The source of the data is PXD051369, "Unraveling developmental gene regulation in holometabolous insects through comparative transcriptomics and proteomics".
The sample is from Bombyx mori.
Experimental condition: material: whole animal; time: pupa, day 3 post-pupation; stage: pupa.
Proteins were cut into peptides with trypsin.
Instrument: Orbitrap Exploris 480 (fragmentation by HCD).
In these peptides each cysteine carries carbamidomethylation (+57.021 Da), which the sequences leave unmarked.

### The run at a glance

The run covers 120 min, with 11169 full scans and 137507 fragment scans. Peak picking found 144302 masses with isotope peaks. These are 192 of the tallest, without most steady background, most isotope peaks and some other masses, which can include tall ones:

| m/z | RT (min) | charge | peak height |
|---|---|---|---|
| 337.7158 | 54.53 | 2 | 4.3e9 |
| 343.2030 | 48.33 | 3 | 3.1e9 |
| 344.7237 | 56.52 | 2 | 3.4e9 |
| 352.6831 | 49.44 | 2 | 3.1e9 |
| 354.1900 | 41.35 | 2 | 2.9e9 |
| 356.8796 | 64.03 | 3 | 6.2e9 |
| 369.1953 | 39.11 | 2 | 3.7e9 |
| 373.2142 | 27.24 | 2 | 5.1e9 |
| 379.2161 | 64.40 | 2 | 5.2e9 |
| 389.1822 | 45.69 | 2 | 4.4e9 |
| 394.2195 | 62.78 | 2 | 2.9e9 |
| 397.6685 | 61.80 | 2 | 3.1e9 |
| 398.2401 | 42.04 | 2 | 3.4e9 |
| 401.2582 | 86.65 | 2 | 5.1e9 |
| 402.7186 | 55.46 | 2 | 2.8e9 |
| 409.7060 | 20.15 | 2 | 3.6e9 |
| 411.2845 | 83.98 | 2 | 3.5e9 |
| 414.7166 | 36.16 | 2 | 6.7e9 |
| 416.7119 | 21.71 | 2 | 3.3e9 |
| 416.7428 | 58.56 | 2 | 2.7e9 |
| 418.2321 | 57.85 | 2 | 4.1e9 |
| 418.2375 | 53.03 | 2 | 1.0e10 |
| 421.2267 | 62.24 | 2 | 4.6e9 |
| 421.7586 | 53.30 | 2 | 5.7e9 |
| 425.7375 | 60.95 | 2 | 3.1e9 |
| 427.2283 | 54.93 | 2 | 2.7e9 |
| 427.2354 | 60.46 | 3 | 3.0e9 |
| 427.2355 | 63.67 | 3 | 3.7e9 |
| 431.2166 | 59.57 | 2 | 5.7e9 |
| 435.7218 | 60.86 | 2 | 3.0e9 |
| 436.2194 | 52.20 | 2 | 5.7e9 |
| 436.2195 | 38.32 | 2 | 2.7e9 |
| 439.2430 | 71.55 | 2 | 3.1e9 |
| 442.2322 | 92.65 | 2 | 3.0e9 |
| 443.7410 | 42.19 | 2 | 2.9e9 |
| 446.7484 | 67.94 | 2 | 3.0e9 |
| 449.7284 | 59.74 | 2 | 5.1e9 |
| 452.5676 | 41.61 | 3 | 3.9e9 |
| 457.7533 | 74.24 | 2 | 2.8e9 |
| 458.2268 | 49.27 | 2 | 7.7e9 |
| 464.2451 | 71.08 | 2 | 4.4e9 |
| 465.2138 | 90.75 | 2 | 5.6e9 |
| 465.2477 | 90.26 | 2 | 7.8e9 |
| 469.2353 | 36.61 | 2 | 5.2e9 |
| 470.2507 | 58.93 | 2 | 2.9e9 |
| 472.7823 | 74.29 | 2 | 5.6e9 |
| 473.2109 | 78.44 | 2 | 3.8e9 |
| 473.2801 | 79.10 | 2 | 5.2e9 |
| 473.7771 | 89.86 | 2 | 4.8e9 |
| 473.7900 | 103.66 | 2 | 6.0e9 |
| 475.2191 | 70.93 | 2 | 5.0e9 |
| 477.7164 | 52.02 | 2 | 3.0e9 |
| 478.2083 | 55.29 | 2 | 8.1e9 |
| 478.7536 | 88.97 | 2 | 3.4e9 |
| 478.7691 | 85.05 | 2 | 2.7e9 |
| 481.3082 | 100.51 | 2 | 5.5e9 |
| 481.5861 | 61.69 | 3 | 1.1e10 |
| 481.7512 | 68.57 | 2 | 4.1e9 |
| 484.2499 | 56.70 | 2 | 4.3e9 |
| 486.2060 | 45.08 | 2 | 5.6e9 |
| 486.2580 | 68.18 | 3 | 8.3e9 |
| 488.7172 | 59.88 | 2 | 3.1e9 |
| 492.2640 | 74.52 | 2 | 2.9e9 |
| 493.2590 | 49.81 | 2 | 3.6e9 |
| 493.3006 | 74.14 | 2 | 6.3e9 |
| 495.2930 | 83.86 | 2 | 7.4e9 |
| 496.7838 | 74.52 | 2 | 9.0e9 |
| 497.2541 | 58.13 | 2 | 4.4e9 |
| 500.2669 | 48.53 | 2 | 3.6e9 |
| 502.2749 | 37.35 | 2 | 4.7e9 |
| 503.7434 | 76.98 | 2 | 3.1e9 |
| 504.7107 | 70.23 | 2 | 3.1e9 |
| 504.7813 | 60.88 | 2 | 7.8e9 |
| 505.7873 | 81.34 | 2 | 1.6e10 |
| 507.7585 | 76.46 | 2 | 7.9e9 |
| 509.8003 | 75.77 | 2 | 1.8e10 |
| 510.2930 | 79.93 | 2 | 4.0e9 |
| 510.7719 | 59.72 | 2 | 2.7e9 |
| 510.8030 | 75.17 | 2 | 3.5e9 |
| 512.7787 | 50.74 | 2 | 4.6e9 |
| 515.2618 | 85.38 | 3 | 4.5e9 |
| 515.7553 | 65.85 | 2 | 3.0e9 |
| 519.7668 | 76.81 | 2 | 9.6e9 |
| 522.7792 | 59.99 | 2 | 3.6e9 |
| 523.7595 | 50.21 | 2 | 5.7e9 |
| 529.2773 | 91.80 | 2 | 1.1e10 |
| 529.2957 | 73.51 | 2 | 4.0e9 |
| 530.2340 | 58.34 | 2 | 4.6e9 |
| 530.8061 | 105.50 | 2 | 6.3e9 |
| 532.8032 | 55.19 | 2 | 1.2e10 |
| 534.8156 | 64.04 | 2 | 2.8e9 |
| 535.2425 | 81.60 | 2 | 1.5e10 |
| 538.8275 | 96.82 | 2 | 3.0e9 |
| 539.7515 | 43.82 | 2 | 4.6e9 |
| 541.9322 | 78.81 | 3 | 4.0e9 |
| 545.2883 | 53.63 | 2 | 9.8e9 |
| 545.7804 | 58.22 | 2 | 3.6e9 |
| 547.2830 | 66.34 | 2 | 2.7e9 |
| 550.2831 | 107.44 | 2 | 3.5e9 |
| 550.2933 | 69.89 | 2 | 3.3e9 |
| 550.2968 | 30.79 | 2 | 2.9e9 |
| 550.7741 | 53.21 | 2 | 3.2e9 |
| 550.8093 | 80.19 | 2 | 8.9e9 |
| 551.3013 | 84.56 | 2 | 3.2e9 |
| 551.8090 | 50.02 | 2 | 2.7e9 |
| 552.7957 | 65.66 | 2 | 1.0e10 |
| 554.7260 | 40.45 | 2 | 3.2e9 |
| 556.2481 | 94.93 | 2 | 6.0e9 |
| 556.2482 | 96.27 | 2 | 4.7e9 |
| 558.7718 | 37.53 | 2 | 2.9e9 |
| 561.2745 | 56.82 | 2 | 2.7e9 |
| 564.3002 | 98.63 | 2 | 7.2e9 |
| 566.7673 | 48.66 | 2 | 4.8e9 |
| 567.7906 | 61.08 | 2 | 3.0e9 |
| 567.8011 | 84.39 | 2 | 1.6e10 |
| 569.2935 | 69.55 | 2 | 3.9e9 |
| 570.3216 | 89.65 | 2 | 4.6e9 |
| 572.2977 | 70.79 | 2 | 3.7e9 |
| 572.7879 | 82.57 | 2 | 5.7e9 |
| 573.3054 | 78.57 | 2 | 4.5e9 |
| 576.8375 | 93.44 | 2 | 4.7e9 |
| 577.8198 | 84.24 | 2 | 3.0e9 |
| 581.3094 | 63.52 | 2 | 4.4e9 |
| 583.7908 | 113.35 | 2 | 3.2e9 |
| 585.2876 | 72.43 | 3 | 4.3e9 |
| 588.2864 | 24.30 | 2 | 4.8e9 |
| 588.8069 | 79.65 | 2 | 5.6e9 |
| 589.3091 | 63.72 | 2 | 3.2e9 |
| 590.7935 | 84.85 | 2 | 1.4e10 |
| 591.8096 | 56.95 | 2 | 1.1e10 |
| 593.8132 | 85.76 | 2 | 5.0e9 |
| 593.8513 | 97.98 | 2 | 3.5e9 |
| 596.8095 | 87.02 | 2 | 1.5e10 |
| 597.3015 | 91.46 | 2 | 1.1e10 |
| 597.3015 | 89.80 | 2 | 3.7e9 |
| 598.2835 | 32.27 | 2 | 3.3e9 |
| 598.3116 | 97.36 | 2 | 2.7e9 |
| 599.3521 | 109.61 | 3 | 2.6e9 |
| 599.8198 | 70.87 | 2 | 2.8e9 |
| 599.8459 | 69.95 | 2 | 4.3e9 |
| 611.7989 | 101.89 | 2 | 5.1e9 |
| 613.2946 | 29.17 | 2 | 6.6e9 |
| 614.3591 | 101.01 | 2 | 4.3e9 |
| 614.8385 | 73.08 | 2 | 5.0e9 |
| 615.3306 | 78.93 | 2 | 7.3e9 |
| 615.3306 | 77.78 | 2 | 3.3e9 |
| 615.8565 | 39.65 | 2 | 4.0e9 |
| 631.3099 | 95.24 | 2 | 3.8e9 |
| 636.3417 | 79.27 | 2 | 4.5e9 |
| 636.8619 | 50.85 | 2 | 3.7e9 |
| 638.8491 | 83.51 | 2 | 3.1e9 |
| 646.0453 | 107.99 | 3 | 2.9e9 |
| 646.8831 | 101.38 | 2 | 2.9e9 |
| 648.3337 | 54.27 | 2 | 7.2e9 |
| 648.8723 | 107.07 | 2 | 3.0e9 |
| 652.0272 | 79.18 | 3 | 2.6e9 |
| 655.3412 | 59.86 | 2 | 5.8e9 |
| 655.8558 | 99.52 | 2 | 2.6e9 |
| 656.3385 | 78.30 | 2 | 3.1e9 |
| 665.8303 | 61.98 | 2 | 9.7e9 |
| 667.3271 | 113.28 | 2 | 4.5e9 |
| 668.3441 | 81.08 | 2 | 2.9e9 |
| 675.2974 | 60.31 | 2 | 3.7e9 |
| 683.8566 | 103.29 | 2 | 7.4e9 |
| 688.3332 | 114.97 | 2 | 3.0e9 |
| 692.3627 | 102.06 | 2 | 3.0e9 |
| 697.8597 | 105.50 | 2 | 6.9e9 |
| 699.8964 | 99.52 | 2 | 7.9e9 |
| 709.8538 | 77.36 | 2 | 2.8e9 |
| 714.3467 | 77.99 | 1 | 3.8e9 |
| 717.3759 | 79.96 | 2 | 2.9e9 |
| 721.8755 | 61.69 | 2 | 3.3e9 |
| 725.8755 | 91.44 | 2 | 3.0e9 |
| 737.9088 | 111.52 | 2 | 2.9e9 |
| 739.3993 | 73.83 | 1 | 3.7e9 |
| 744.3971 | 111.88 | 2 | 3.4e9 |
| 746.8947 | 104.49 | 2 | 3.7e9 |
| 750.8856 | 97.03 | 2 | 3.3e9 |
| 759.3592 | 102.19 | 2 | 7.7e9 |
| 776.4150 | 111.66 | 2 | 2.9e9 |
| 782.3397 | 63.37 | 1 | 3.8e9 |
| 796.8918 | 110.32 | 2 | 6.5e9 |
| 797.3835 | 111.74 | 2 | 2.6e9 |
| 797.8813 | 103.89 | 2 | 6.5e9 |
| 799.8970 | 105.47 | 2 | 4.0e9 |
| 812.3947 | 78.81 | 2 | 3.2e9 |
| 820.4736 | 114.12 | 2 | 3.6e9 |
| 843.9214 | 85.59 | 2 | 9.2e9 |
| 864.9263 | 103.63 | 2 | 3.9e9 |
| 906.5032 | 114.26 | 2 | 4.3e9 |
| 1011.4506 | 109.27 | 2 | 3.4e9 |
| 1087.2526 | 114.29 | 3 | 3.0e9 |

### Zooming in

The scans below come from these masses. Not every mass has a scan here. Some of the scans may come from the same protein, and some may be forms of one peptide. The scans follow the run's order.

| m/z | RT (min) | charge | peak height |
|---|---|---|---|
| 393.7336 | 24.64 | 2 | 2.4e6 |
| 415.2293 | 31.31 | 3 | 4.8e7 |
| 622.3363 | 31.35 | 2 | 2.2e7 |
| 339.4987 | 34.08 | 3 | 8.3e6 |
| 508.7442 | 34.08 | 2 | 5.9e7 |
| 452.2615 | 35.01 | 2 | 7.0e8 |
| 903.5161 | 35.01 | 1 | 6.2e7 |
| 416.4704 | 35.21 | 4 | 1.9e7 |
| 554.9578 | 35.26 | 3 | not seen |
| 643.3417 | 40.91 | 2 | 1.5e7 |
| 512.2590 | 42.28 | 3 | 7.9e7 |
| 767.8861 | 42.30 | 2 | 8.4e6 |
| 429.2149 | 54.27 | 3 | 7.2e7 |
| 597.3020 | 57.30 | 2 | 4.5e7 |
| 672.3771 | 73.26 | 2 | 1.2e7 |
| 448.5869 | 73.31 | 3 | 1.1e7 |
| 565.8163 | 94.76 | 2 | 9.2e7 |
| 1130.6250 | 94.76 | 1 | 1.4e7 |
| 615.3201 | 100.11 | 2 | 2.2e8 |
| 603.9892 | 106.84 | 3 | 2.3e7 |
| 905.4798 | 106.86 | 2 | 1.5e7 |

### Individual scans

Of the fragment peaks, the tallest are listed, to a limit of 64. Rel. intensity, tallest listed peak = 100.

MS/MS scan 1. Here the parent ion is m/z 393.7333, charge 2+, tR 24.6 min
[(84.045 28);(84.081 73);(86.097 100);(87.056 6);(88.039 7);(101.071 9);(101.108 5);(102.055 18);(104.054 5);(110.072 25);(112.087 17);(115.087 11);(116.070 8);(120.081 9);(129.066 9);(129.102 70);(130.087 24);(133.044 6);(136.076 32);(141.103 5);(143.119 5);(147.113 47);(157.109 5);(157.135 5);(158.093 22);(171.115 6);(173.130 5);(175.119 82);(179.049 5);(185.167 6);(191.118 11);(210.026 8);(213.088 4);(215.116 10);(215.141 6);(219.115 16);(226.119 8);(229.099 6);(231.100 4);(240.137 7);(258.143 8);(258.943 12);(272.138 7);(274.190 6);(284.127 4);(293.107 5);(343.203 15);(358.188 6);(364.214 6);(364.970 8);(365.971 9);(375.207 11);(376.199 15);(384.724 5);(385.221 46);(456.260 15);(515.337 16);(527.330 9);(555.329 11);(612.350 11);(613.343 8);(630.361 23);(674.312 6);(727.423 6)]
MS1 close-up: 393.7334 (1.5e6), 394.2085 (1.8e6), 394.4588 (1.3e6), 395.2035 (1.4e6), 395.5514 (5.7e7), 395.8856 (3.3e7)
Peptide call: RDALVGR
ID confidence: confident
Competing matches: -
Labelled peaks:
imm(L/I) 86.097
y1 175.119
p-NH3^2+ 385.221
y6 630.361
y1-NH3 158.093
imm(R-NH3) 112.087
y5 515.337
b4 456.260
b5 555.329
b6 612.350
y2-NH3 215.116
imm(D) 88.039
b2 272.138
y1-H2O 157.109

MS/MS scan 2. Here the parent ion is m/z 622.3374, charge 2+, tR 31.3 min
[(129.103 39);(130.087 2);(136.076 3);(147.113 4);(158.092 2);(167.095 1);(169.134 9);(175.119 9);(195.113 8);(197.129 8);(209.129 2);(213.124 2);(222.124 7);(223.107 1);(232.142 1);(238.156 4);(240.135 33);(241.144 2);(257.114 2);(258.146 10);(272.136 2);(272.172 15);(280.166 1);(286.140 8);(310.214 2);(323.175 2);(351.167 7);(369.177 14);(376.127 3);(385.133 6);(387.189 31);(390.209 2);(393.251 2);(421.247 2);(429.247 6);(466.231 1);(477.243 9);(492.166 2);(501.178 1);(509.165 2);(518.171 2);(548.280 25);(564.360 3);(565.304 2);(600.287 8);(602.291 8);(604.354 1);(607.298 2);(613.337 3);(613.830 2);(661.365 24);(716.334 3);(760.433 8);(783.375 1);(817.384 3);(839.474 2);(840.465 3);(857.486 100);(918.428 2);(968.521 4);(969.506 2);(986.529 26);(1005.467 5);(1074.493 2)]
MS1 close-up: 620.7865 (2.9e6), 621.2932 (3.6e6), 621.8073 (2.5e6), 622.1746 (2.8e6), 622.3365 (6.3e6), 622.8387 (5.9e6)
Peptide call: EKEPVIASTNR
ID confidence: confident
Competing matches: -
Labelled peaks:
y8 857.486
b2-H2O 240.135
b3 387.189
y9 986.529
y5 548.280
y6 661.365
b3-H2O 369.177
b2 258.146
y1 175.119
y4 477.243
int(PV-CO) 169.134
y7 760.433
int(PV) 197.129
y8^2+ 429.247
y9-H2O 968.521
y8-NH3 840.465
p-H2O^2+ 613.337
int(PVI) 310.214
y9-NH3 969.506
y3 390.209
p-NH3^2+ 613.830
b5-H2O 565.304
y8-H2O 839.474
y1-NH3 158.092
y2-NH3 272.136
b4-H2O 466.231

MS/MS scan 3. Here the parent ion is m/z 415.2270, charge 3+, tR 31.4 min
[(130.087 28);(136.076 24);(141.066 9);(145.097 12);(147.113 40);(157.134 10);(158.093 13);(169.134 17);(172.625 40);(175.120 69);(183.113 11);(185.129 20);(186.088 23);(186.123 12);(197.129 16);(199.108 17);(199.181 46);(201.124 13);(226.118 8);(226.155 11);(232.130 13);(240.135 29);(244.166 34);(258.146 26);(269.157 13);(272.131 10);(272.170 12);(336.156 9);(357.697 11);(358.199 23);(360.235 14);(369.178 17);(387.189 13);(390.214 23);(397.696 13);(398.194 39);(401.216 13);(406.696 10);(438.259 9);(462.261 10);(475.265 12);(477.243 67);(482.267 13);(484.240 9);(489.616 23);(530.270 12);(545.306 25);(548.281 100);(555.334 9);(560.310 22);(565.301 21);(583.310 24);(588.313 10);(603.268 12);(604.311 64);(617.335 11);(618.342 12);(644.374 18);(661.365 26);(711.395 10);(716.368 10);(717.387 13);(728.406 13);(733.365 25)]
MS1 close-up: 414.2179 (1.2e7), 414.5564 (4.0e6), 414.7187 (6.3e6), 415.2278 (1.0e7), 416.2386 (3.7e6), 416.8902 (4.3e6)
The same neutral mass as scan 2, in a different charge state and at about the same time. Shared peaks include scan 2's b2, b3, y1, y3, y4, y5 and y6.
Peptide call: EKEPVIASTNR
ID confidence: confident
Competing matches: -
Labelled peaks:
y5 548.281
y1 175.120
y4 477.243
b2-H2O 240.135
b2 258.146
y6 661.365
b5 583.310
y3 390.214
b5-H2O 565.301
b3-H2O 369.178
b3 387.189
y1-NH3 158.093
y5-H2O 530.270
b4 484.240

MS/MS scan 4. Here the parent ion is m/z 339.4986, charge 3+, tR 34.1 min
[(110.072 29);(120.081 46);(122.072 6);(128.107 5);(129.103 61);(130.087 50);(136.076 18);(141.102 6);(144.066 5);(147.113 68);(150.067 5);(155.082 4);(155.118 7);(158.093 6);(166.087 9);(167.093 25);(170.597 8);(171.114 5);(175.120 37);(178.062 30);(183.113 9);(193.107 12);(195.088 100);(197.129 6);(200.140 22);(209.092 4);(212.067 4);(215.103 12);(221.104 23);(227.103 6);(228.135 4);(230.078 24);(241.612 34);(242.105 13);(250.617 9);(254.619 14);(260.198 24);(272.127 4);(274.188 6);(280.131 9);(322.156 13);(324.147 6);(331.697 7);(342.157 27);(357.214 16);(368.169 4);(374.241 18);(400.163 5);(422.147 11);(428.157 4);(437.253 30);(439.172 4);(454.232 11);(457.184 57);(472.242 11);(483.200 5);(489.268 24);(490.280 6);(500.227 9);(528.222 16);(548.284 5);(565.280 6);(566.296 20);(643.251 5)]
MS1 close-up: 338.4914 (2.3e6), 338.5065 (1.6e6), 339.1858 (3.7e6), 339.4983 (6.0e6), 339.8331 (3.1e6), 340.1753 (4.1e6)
Peptide call: GHFDADNIK
ID confidence: confident
Competing matches: -
Labelled peaks:
b2 195.088
y1 147.113
y1-H2O 129.103
b4 457.184
y1-NH3 130.087
imm(F) 120.081
imm(H) 110.072
b3 342.157
a2 167.093
y4 489.268
int(DN) 230.078
y2 260.198
int(NI-CO) 200.140
y3 374.241
y3-NH3 357.214
b5 528.222
y4-NH3 472.242
a5 500.227
b3-H2O 324.147
b6 643.251
int(HFD) 400.163
b4-H2O 439.172
int(NI) 228.135

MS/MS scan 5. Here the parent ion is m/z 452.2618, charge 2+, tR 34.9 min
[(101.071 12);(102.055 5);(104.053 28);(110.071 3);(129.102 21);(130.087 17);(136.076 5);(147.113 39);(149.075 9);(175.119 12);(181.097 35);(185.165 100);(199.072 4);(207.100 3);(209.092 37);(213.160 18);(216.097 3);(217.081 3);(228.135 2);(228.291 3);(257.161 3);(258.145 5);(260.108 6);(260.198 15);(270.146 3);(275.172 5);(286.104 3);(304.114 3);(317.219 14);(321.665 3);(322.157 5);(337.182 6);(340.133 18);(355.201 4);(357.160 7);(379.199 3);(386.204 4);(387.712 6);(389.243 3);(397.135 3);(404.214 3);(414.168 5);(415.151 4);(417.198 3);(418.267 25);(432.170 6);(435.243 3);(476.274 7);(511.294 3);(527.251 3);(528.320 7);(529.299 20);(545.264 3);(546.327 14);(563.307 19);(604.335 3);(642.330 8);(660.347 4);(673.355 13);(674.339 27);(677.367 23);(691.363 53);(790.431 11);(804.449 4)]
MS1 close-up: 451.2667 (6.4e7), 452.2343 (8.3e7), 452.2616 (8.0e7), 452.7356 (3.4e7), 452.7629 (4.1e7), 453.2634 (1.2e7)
Peptide call: LVQSSELK
ID confidence: confident
Competing matches: -
Labelled peaks:
a2 185.165
y6 691.363
y1 147.113
y6-NH3 674.339
y1-H2O 129.102
y5 563.307
b2 213.160
y1-NH3 130.087
y2 260.198
y6-H2O 673.355
imm(Q) 101.071
y7 790.431
y4 476.274
y6-H2O^2+ 337.182
imm(E) 102.055
int(SE-H2O) 199.072
int(SE) 217.081
int(SSEL) 417.198
int(SSE-H2O) 286.104
y3 389.243
int(QS) 216.097
int(SSE) 304.114
int(VQ) 228.135

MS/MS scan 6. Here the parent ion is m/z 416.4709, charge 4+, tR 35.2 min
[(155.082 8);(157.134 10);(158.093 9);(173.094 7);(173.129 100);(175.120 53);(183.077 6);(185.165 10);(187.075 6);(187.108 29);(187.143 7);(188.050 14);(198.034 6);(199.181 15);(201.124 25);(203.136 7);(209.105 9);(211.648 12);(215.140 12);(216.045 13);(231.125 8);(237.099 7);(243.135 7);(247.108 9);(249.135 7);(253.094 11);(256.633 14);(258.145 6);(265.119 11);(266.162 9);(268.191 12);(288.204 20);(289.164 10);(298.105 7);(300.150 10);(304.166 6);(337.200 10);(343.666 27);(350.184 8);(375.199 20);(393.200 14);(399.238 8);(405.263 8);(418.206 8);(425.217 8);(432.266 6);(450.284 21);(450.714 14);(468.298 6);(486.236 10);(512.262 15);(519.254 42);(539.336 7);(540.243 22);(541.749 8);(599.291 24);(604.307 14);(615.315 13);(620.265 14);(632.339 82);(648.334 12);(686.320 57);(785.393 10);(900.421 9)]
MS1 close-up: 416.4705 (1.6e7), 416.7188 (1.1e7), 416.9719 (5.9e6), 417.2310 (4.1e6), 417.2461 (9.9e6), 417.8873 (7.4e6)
Peptide call: KHALLEADVSSHAER
ID confidence: confident
Competing matches: -
Labelled peaks:
y6 686.320
y1 175.120
y6^2+ 343.666
y5 599.291
b4 450.284
y3 375.199
y4 512.262
y8^2+ 450.714
y4^2+ 256.633
y7^2+ 393.200
b3 337.200
y7 785.393
y9^2+ 486.236
y5^2+ 300.150
b2 266.162
y8 900.421
y1-NH3 158.093
y10-H2O^2+ 541.749
y13^4+ 350.184
b2-NH3 249.135
y2 304.166

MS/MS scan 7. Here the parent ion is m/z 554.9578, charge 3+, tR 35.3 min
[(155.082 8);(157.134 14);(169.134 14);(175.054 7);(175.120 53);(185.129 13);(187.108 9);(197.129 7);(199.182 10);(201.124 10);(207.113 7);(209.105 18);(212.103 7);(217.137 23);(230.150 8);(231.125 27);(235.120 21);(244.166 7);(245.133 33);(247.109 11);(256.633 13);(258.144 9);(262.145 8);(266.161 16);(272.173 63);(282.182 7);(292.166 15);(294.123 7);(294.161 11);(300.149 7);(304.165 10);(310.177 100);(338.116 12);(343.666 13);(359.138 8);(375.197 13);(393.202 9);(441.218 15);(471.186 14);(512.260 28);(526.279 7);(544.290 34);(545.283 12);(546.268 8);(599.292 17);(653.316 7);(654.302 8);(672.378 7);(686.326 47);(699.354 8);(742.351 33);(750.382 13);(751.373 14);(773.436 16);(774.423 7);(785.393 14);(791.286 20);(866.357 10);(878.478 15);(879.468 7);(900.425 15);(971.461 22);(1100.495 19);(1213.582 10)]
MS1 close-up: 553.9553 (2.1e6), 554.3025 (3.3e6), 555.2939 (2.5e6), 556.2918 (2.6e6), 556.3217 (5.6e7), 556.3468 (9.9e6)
Same neutral mass as scan 6, at another charge and at about the same time. Shared peaks include scan 6's y4^2+, y5, y5^2+, y6, y6^2+, y7, y7^2+ and y8.
Peptide call: KHALLEADVSSHAER
ID confidence: confident
Competing matches: -
Labelled peaks:
y1 175.120
y6 686.326
y4 512.260
y9 971.461
y10 1100.495
y5 599.292
b2 266.161
b8 878.478
y8 900.425
y7 785.393
y3 375.197
y4^2+ 256.633
y6^2+ 343.666
y11 1213.582
y2 304.165
y7^2+ 393.202
y13^2+ 699.354
y5^2+ 300.149
b5^2+ 282.182

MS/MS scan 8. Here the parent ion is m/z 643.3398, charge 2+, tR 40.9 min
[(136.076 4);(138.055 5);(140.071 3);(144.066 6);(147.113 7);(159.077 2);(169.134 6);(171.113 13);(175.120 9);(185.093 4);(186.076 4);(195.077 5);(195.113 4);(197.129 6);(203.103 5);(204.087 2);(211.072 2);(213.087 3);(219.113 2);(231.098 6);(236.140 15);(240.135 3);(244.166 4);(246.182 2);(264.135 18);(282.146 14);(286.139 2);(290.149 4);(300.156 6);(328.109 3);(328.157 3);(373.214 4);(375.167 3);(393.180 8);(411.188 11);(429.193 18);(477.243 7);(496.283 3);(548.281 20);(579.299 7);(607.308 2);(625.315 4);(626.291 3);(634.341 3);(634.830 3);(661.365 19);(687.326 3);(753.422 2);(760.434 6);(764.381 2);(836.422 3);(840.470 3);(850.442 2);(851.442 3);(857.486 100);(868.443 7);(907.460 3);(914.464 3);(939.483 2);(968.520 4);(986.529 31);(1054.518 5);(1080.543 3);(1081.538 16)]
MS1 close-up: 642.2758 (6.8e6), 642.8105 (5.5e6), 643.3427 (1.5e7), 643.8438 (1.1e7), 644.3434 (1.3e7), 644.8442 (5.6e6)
Against scan 2, this peptide measures about 42.00 Da heavier. Shared peaks include scan 2's y1, y4, y5, y6, y7, y8 and y9. Moved by the same mass: scan 2's b2 to 300.156.
Peptide call: (ac)-EKEPVIASTNR
ID confidence: likely
Competing matches: EK(ac)EPVIASTNR, unlikely
The site of the modification is ambiguous.
Labelled peaks (top candidate):
y8 857.486
y9 986.529
y5 548.281
y6 661.365
b2-H2O 282.146
b3-H2O 411.188
y1 175.120
y4 477.243
int(PV) 197.129
int(PV-CO) 169.134
y7 760.434
b2 300.156
a1 144.066
y9-H2O 968.520
b5 625.315
p-H2O^2+ 634.341
p-NH3^2+ 634.830
int(AS) 159.077
b5-H2O 607.308

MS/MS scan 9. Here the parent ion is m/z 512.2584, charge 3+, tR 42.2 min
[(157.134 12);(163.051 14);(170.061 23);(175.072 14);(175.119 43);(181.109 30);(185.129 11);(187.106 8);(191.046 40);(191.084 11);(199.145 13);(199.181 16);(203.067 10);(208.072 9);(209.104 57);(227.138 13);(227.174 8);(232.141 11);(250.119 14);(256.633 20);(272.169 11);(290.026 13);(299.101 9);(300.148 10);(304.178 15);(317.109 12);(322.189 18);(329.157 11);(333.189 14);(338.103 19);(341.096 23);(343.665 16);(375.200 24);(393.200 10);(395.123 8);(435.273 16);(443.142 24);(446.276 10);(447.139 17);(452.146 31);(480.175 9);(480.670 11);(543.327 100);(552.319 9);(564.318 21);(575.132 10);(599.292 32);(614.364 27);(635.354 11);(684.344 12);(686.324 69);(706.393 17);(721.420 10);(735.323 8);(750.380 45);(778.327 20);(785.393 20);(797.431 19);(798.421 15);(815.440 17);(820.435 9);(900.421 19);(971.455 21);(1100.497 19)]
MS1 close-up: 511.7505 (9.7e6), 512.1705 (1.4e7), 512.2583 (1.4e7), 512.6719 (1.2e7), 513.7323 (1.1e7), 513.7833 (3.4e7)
Compared with scan 7, this peptide measures about 128.10 Da lighter. Recurring here: scan 7's y5^2+, y6, y6^2+, y7, y7^2+, y8, y9 and y10. Moved by the same mass: that scan's b8 to 750.380 (b7 here).
Peptide call: HALLEADVSSHAER
ID confidence: confident
Competing matches: -
Labelled peaks:
y6 686.324
b2 209.104
b7 750.380
y1 175.119
y5 599.292
a2 181.109
y3 375.200
y9 971.455
b5 564.318
y7 785.393
y4^2+ 256.633
y10 1100.497
y8 900.421
b3 322.189
b4 435.273
y6^2+ 343.665
b3-H2O 304.178
int(SS) 175.072
int(AL-CO) 157.134
int(AL) 185.129
b6 635.354
y5^2+ 300.148
y7^2+ 393.200
int(VS) 187.106

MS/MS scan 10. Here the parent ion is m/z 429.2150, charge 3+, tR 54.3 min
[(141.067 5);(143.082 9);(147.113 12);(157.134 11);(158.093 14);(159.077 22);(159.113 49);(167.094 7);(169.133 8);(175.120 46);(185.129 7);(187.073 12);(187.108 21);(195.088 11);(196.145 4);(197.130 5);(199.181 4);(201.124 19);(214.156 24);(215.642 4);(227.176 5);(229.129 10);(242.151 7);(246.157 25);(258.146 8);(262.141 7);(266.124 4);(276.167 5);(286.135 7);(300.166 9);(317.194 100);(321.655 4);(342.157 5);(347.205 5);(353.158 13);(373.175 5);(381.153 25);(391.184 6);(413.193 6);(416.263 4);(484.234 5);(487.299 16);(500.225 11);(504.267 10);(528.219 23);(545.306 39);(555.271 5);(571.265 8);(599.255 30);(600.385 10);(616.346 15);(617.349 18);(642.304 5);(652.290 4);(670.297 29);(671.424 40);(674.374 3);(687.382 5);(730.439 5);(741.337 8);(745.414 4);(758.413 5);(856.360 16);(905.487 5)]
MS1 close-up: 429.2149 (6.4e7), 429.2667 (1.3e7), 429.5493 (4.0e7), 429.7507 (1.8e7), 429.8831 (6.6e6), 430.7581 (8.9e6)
Peptide call: DAGHFAAADIAAR
ID confidence: confident
Competing matches: -
Labelled peaks:
y3 317.194
y1 175.120
y5 545.306
b6 599.255
b7 670.297
y2 246.157
b4 381.153
b5 528.219
a2 159.077
b9 856.360
y6 616.346
y1-NH3 158.093
a4 353.158
b2 187.073
int(GH) 195.088
int(IA-CO) 157.134
a5 500.225
y2-NH3 229.129
y3-NH3 300.166
int(AA) 143.082
a6 571.265
b8 741.337
int(IA) 185.129
int(GH-CO) 167.094
int(AGHF) 413.193
y9 905.487
int(GHF) 342.157
a7 642.304
y8 758.413
y7 687.382
y4^2+ 215.642
int(AGH) 266.124
b7-H2O 652.290

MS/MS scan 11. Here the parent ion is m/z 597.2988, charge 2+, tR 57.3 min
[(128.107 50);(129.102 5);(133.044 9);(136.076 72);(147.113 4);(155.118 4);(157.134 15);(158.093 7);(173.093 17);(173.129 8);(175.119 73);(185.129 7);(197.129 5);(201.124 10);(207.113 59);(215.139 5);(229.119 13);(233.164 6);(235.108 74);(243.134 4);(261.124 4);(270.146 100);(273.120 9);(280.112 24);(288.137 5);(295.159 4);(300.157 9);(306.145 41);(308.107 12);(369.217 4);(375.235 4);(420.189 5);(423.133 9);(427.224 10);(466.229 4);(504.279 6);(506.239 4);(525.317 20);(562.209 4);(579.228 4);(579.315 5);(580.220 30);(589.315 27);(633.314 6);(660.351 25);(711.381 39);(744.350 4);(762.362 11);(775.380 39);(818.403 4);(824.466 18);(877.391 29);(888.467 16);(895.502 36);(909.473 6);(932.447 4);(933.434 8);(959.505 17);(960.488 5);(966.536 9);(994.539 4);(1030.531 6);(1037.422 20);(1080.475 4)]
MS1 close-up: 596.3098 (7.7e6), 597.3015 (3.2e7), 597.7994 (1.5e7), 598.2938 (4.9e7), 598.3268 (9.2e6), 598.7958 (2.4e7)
Peptide call: YAALDAPM(ox)AVR
ID confidence: probable
Competing matches: -
Labelled peaks:
b2 235.108
y1 175.119
imm(Y) 136.076
a2 207.113
b3 306.145
y7-CH4SO 711.381
y7 775.380
y9-CH4SO 895.502
y5 589.315
y6 660.351
y5-CH4SO 525.317
y8-CH4SO 824.466
y9 959.505
y8 888.467
int(AL-CO) 157.134
int(LD) 229.119
int(LD-CO) 201.124
int(ALD) 300.157
y10-CH4SO 966.536
int(AL) 185.129
y1-NH3 158.093
y10 1030.531
b3-H2O 288.137
y5^2+ 295.159

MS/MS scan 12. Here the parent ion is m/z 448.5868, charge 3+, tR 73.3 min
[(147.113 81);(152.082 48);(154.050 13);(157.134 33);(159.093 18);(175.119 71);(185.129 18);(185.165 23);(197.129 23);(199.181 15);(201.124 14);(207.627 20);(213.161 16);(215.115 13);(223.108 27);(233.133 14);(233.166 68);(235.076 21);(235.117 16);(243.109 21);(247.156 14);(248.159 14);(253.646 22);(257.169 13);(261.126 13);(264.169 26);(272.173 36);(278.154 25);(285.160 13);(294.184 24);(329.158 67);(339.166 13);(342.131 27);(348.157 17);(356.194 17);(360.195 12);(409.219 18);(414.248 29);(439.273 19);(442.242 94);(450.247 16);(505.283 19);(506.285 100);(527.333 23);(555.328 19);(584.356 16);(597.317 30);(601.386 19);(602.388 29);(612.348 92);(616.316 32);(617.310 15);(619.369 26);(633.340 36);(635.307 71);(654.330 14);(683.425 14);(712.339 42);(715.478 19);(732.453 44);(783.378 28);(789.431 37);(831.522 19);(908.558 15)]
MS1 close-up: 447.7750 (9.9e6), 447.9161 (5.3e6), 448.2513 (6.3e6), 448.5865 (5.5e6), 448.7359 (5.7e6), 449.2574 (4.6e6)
Peptide call: GRDLIGVQNLMK
ID confidence: confident
Competing matches: -
Labelled peaks:
b4 442.242
b6 612.348
y1 147.113
b3 329.158
y7 789.431
y5 633.340
y5-NH3 616.316
a4 414.248
y2 278.154
a5 527.333
y4 505.283
b5 555.328
int(QNL) 356.194
a6 584.356
y2-NH3 261.126

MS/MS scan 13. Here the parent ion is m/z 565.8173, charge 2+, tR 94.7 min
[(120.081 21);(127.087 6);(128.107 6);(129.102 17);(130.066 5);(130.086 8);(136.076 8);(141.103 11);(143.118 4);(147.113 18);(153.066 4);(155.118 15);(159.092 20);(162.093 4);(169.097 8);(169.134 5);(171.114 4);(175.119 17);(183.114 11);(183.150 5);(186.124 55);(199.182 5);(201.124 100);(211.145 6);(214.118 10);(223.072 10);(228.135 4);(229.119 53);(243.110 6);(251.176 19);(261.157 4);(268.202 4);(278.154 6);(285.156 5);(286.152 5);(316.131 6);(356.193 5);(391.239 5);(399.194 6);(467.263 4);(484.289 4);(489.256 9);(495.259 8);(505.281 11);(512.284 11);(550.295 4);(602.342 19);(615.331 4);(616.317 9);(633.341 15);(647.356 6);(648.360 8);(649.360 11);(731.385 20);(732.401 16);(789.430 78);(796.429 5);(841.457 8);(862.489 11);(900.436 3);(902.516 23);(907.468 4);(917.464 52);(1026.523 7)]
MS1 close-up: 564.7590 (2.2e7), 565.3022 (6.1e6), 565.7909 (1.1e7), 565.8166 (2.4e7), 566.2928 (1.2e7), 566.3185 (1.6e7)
Against scan 12, the neutral mass is about 213.12 Da lighter. Recurring here: that scan's y1, y2, y4, y5 and y7. Moved by the same mass: scan 12's b4 to 229.119 (b2 here).
Peptide call: DLIGVQNLMK
ID confidence: confident
Competing matches: -
Labelled peaks:
a2 201.124
y7 789.430
b2 229.119
y8 902.516
y1 147.113
y1-H2O 129.102
y5 633.341
y4 505.281
y5-NH3 616.317
y1-NH3 130.086
y2 278.154
int(QNL) 356.193
int(GVQ) 285.156
y3 391.239

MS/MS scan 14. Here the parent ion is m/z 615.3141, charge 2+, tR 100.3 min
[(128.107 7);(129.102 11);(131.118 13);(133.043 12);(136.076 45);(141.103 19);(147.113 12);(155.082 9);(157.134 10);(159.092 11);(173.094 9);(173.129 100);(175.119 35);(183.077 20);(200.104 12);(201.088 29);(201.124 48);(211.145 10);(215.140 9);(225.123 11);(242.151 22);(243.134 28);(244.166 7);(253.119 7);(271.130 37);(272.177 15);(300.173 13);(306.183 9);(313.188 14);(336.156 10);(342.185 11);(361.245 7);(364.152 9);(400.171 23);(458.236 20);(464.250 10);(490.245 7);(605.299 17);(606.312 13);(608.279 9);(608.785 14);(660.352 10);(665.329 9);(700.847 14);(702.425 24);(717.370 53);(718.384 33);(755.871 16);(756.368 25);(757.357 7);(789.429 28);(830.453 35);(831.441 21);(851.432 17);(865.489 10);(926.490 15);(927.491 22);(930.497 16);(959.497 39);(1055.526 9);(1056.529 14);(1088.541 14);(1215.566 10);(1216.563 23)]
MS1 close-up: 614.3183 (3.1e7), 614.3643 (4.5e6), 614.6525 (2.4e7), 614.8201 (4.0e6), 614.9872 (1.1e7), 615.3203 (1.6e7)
Peptide call: (ac)-VEELGGIWER
ID confidence: likely
Competing matches: -
Labelled peaks:
y6 717.370
y8 959.497
b2 271.130
y1 175.119
y7 830.453
a2 243.134
b3 400.171
y9 1088.541
p-H2O^2+ 606.312
imm(W) 159.092
y5 660.352
y3 490.245
b2-H2O 253.119

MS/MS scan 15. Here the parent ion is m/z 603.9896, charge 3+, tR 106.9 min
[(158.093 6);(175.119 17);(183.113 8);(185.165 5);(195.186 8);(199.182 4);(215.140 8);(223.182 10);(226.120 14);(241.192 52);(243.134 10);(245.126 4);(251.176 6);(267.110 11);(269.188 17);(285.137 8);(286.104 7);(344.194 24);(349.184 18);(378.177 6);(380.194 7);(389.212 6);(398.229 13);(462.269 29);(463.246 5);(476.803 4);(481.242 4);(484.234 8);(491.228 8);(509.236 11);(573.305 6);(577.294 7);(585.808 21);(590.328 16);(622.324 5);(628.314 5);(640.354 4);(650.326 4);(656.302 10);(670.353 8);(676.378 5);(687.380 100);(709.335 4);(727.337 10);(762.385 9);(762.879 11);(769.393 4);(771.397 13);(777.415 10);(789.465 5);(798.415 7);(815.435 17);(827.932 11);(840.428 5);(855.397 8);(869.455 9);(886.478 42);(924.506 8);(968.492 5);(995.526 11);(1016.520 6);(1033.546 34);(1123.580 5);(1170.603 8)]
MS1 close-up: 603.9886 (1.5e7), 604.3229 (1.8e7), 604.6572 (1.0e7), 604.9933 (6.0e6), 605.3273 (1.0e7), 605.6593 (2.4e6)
Peptide call: (ac)-LLELEHFAQPQISSR
ID confidence: likely
Competing matches: -
Labelled peaks:
y6 687.380
a2 241.192
y8 886.478
y9 1033.546
y4 462.269
y6^2+ 344.194
y10^2+ 585.808
y3 349.184
y1 175.119
y7 815.435
b2 269.188
y5 590.328
int(QP) 226.120
y13^2+ 771.397
b3 398.229
int(ELEH) 509.236
y13-NH3^2+ 762.879
b8 995.526
y14^2+ 827.932
int(EH) 267.110
b6 777.415
int(LE) 243.134
y8-NH3 869.455
y13-H2O^2+ 762.385
y6-NH3 670.353
y10 1170.603
int(LE-CO) 215.140
int(HF) 285.137
int(HFAQ) 484.234
y10-NH3^2+ 577.294
int(LEH) 380.194
y7-NH3 798.415
b2-H2O 251.176
y5-NH3 573.305
y9-NH3 1016.520
y1-NH3 158.093
b6^2+ 389.212
b9 1123.580
y11^2+ 650.326
y2-NH3 245.126
b5 640.354

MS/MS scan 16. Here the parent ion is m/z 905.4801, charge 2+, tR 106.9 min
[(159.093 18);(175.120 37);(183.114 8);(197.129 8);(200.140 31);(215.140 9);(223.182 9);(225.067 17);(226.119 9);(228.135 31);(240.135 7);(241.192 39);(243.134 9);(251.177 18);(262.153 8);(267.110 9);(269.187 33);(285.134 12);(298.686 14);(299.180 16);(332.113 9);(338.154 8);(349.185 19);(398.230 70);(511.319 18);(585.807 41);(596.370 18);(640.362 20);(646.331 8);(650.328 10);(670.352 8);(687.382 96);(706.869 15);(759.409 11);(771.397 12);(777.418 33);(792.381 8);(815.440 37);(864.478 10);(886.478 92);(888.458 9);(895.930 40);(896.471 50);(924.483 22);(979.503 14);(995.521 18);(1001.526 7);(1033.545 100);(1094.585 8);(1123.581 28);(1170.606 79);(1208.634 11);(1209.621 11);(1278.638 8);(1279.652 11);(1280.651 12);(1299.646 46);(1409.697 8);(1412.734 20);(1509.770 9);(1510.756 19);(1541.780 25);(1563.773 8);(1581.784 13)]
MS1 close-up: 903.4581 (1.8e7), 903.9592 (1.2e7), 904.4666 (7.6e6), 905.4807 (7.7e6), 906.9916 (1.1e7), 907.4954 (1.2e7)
Peptide call: (ac)-LLELEHFAQPQISSR
ID confidence: probable
Competing matches: -
Labelled peaks:
y9 1033.545
y6 687.382
y8 886.478
y10 1170.606
b3 398.230
p-H2O^2+ 896.471
y11 1299.646
y10^2+ 585.807
a2 241.192
y1 175.120
y7 815.440
b2 269.187
b6 777.418
b9 1123.581
y13 1541.780
b7 924.483
y12 1412.734
b5 640.362
y3 349.185
b8 995.521
b2-H2O 251.177
b4 511.319
y12^2+ 706.869
y13^2+ 771.397
int(HF) 285.134
b6-H2O 759.409
y11^2+ 650.328
int(LE-CO) 215.140
int(QP) 226.119
int(EH) 267.110
int(LE) 243.134
y2 262.153
y6-NH3 670.352

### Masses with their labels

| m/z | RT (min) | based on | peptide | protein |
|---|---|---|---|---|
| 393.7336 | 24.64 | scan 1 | RDALVGR | Spectrin alpha chain (A0A8R2C711) |
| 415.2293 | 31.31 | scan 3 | EKEPVIASTNR | Spectrin alpha chain (A0A8R2C711) |
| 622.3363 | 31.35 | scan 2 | EKEPVIASTNR | Spectrin alpha chain (A0A8R2C711) |
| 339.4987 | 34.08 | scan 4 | GHFDADNIK | Spectrin alpha chain (A0A8R2C711) |
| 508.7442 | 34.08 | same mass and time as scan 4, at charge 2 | GHFDADNIK | Spectrin alpha chain (A0A8R2C711) |
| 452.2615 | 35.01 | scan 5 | LVQSSELK | Spectrin alpha chain (A0A8R2C711) |
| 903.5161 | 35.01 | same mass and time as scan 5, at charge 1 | LVQSSELK | Spectrin alpha chain (A0A8R2C711) |
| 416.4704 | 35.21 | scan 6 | KHALLEADVSSHAER | Spectrin alpha chain (A0A8R2C711) |
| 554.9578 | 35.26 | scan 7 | KHALLEADVSSHAER | Spectrin alpha chain (A0A8R2C711) |
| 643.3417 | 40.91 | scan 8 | (ac)-EKEPVIASTNR (site uncertain) | Spectrin alpha chain (A0A8R2C711) |
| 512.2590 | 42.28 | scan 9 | HALLEADVSSHAER | Spectrin alpha chain (A0A8R2C711) |
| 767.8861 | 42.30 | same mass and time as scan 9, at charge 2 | HALLEADVSSHAER | Spectrin alpha chain (A0A8R2C711) |
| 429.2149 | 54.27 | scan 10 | DAGHFAAADIAAR | Spectrin alpha chain (A0A8R2C711) |
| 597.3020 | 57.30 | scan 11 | YAALDAPM(ox)AVR | Spectrin alpha chain (A0A8R2C711) |
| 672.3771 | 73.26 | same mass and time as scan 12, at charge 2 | GRDLIGVQNLMK | Spectrin alpha chain (A0A8R2C711) |
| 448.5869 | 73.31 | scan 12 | GRDLIGVQNLMK | Spectrin alpha chain (A0A8R2C711) |
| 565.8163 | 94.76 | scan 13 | DLIGVQNLMK | Spectrin alpha chain (A0A8R2C711) |
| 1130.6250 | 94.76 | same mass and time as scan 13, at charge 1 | DLIGVQNLMK | Spectrin alpha chain (A0A8R2C711) |
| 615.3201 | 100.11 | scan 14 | (ac)-VEELGGIWER (uncertain) | Spectrin alpha chain (A0A8R2C711), if the peptide is right |
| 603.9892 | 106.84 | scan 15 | (ac)-LLELEHFAQPQISSR (uncertain) | Spectrin alpha chain (A0A8R2C711), if the peptide is right |
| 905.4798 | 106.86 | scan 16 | (ac)-LLELEHFAQPQISSR | Spectrin alpha chain (A0A8R2C711) |

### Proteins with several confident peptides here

- Scans 1, 2, 3, 4, 5, 6, 7, 8, 9, 10, 11, 12, 13 and 16: 11 peptides of Spectrin alpha chain (A0A8R2C711). These scans cover residues 642-656, 667-674, 723-737, 752-760, 763-780, 806-828 and 856-868 of its 2444 residues. Scans 14 and 15 may belong here too.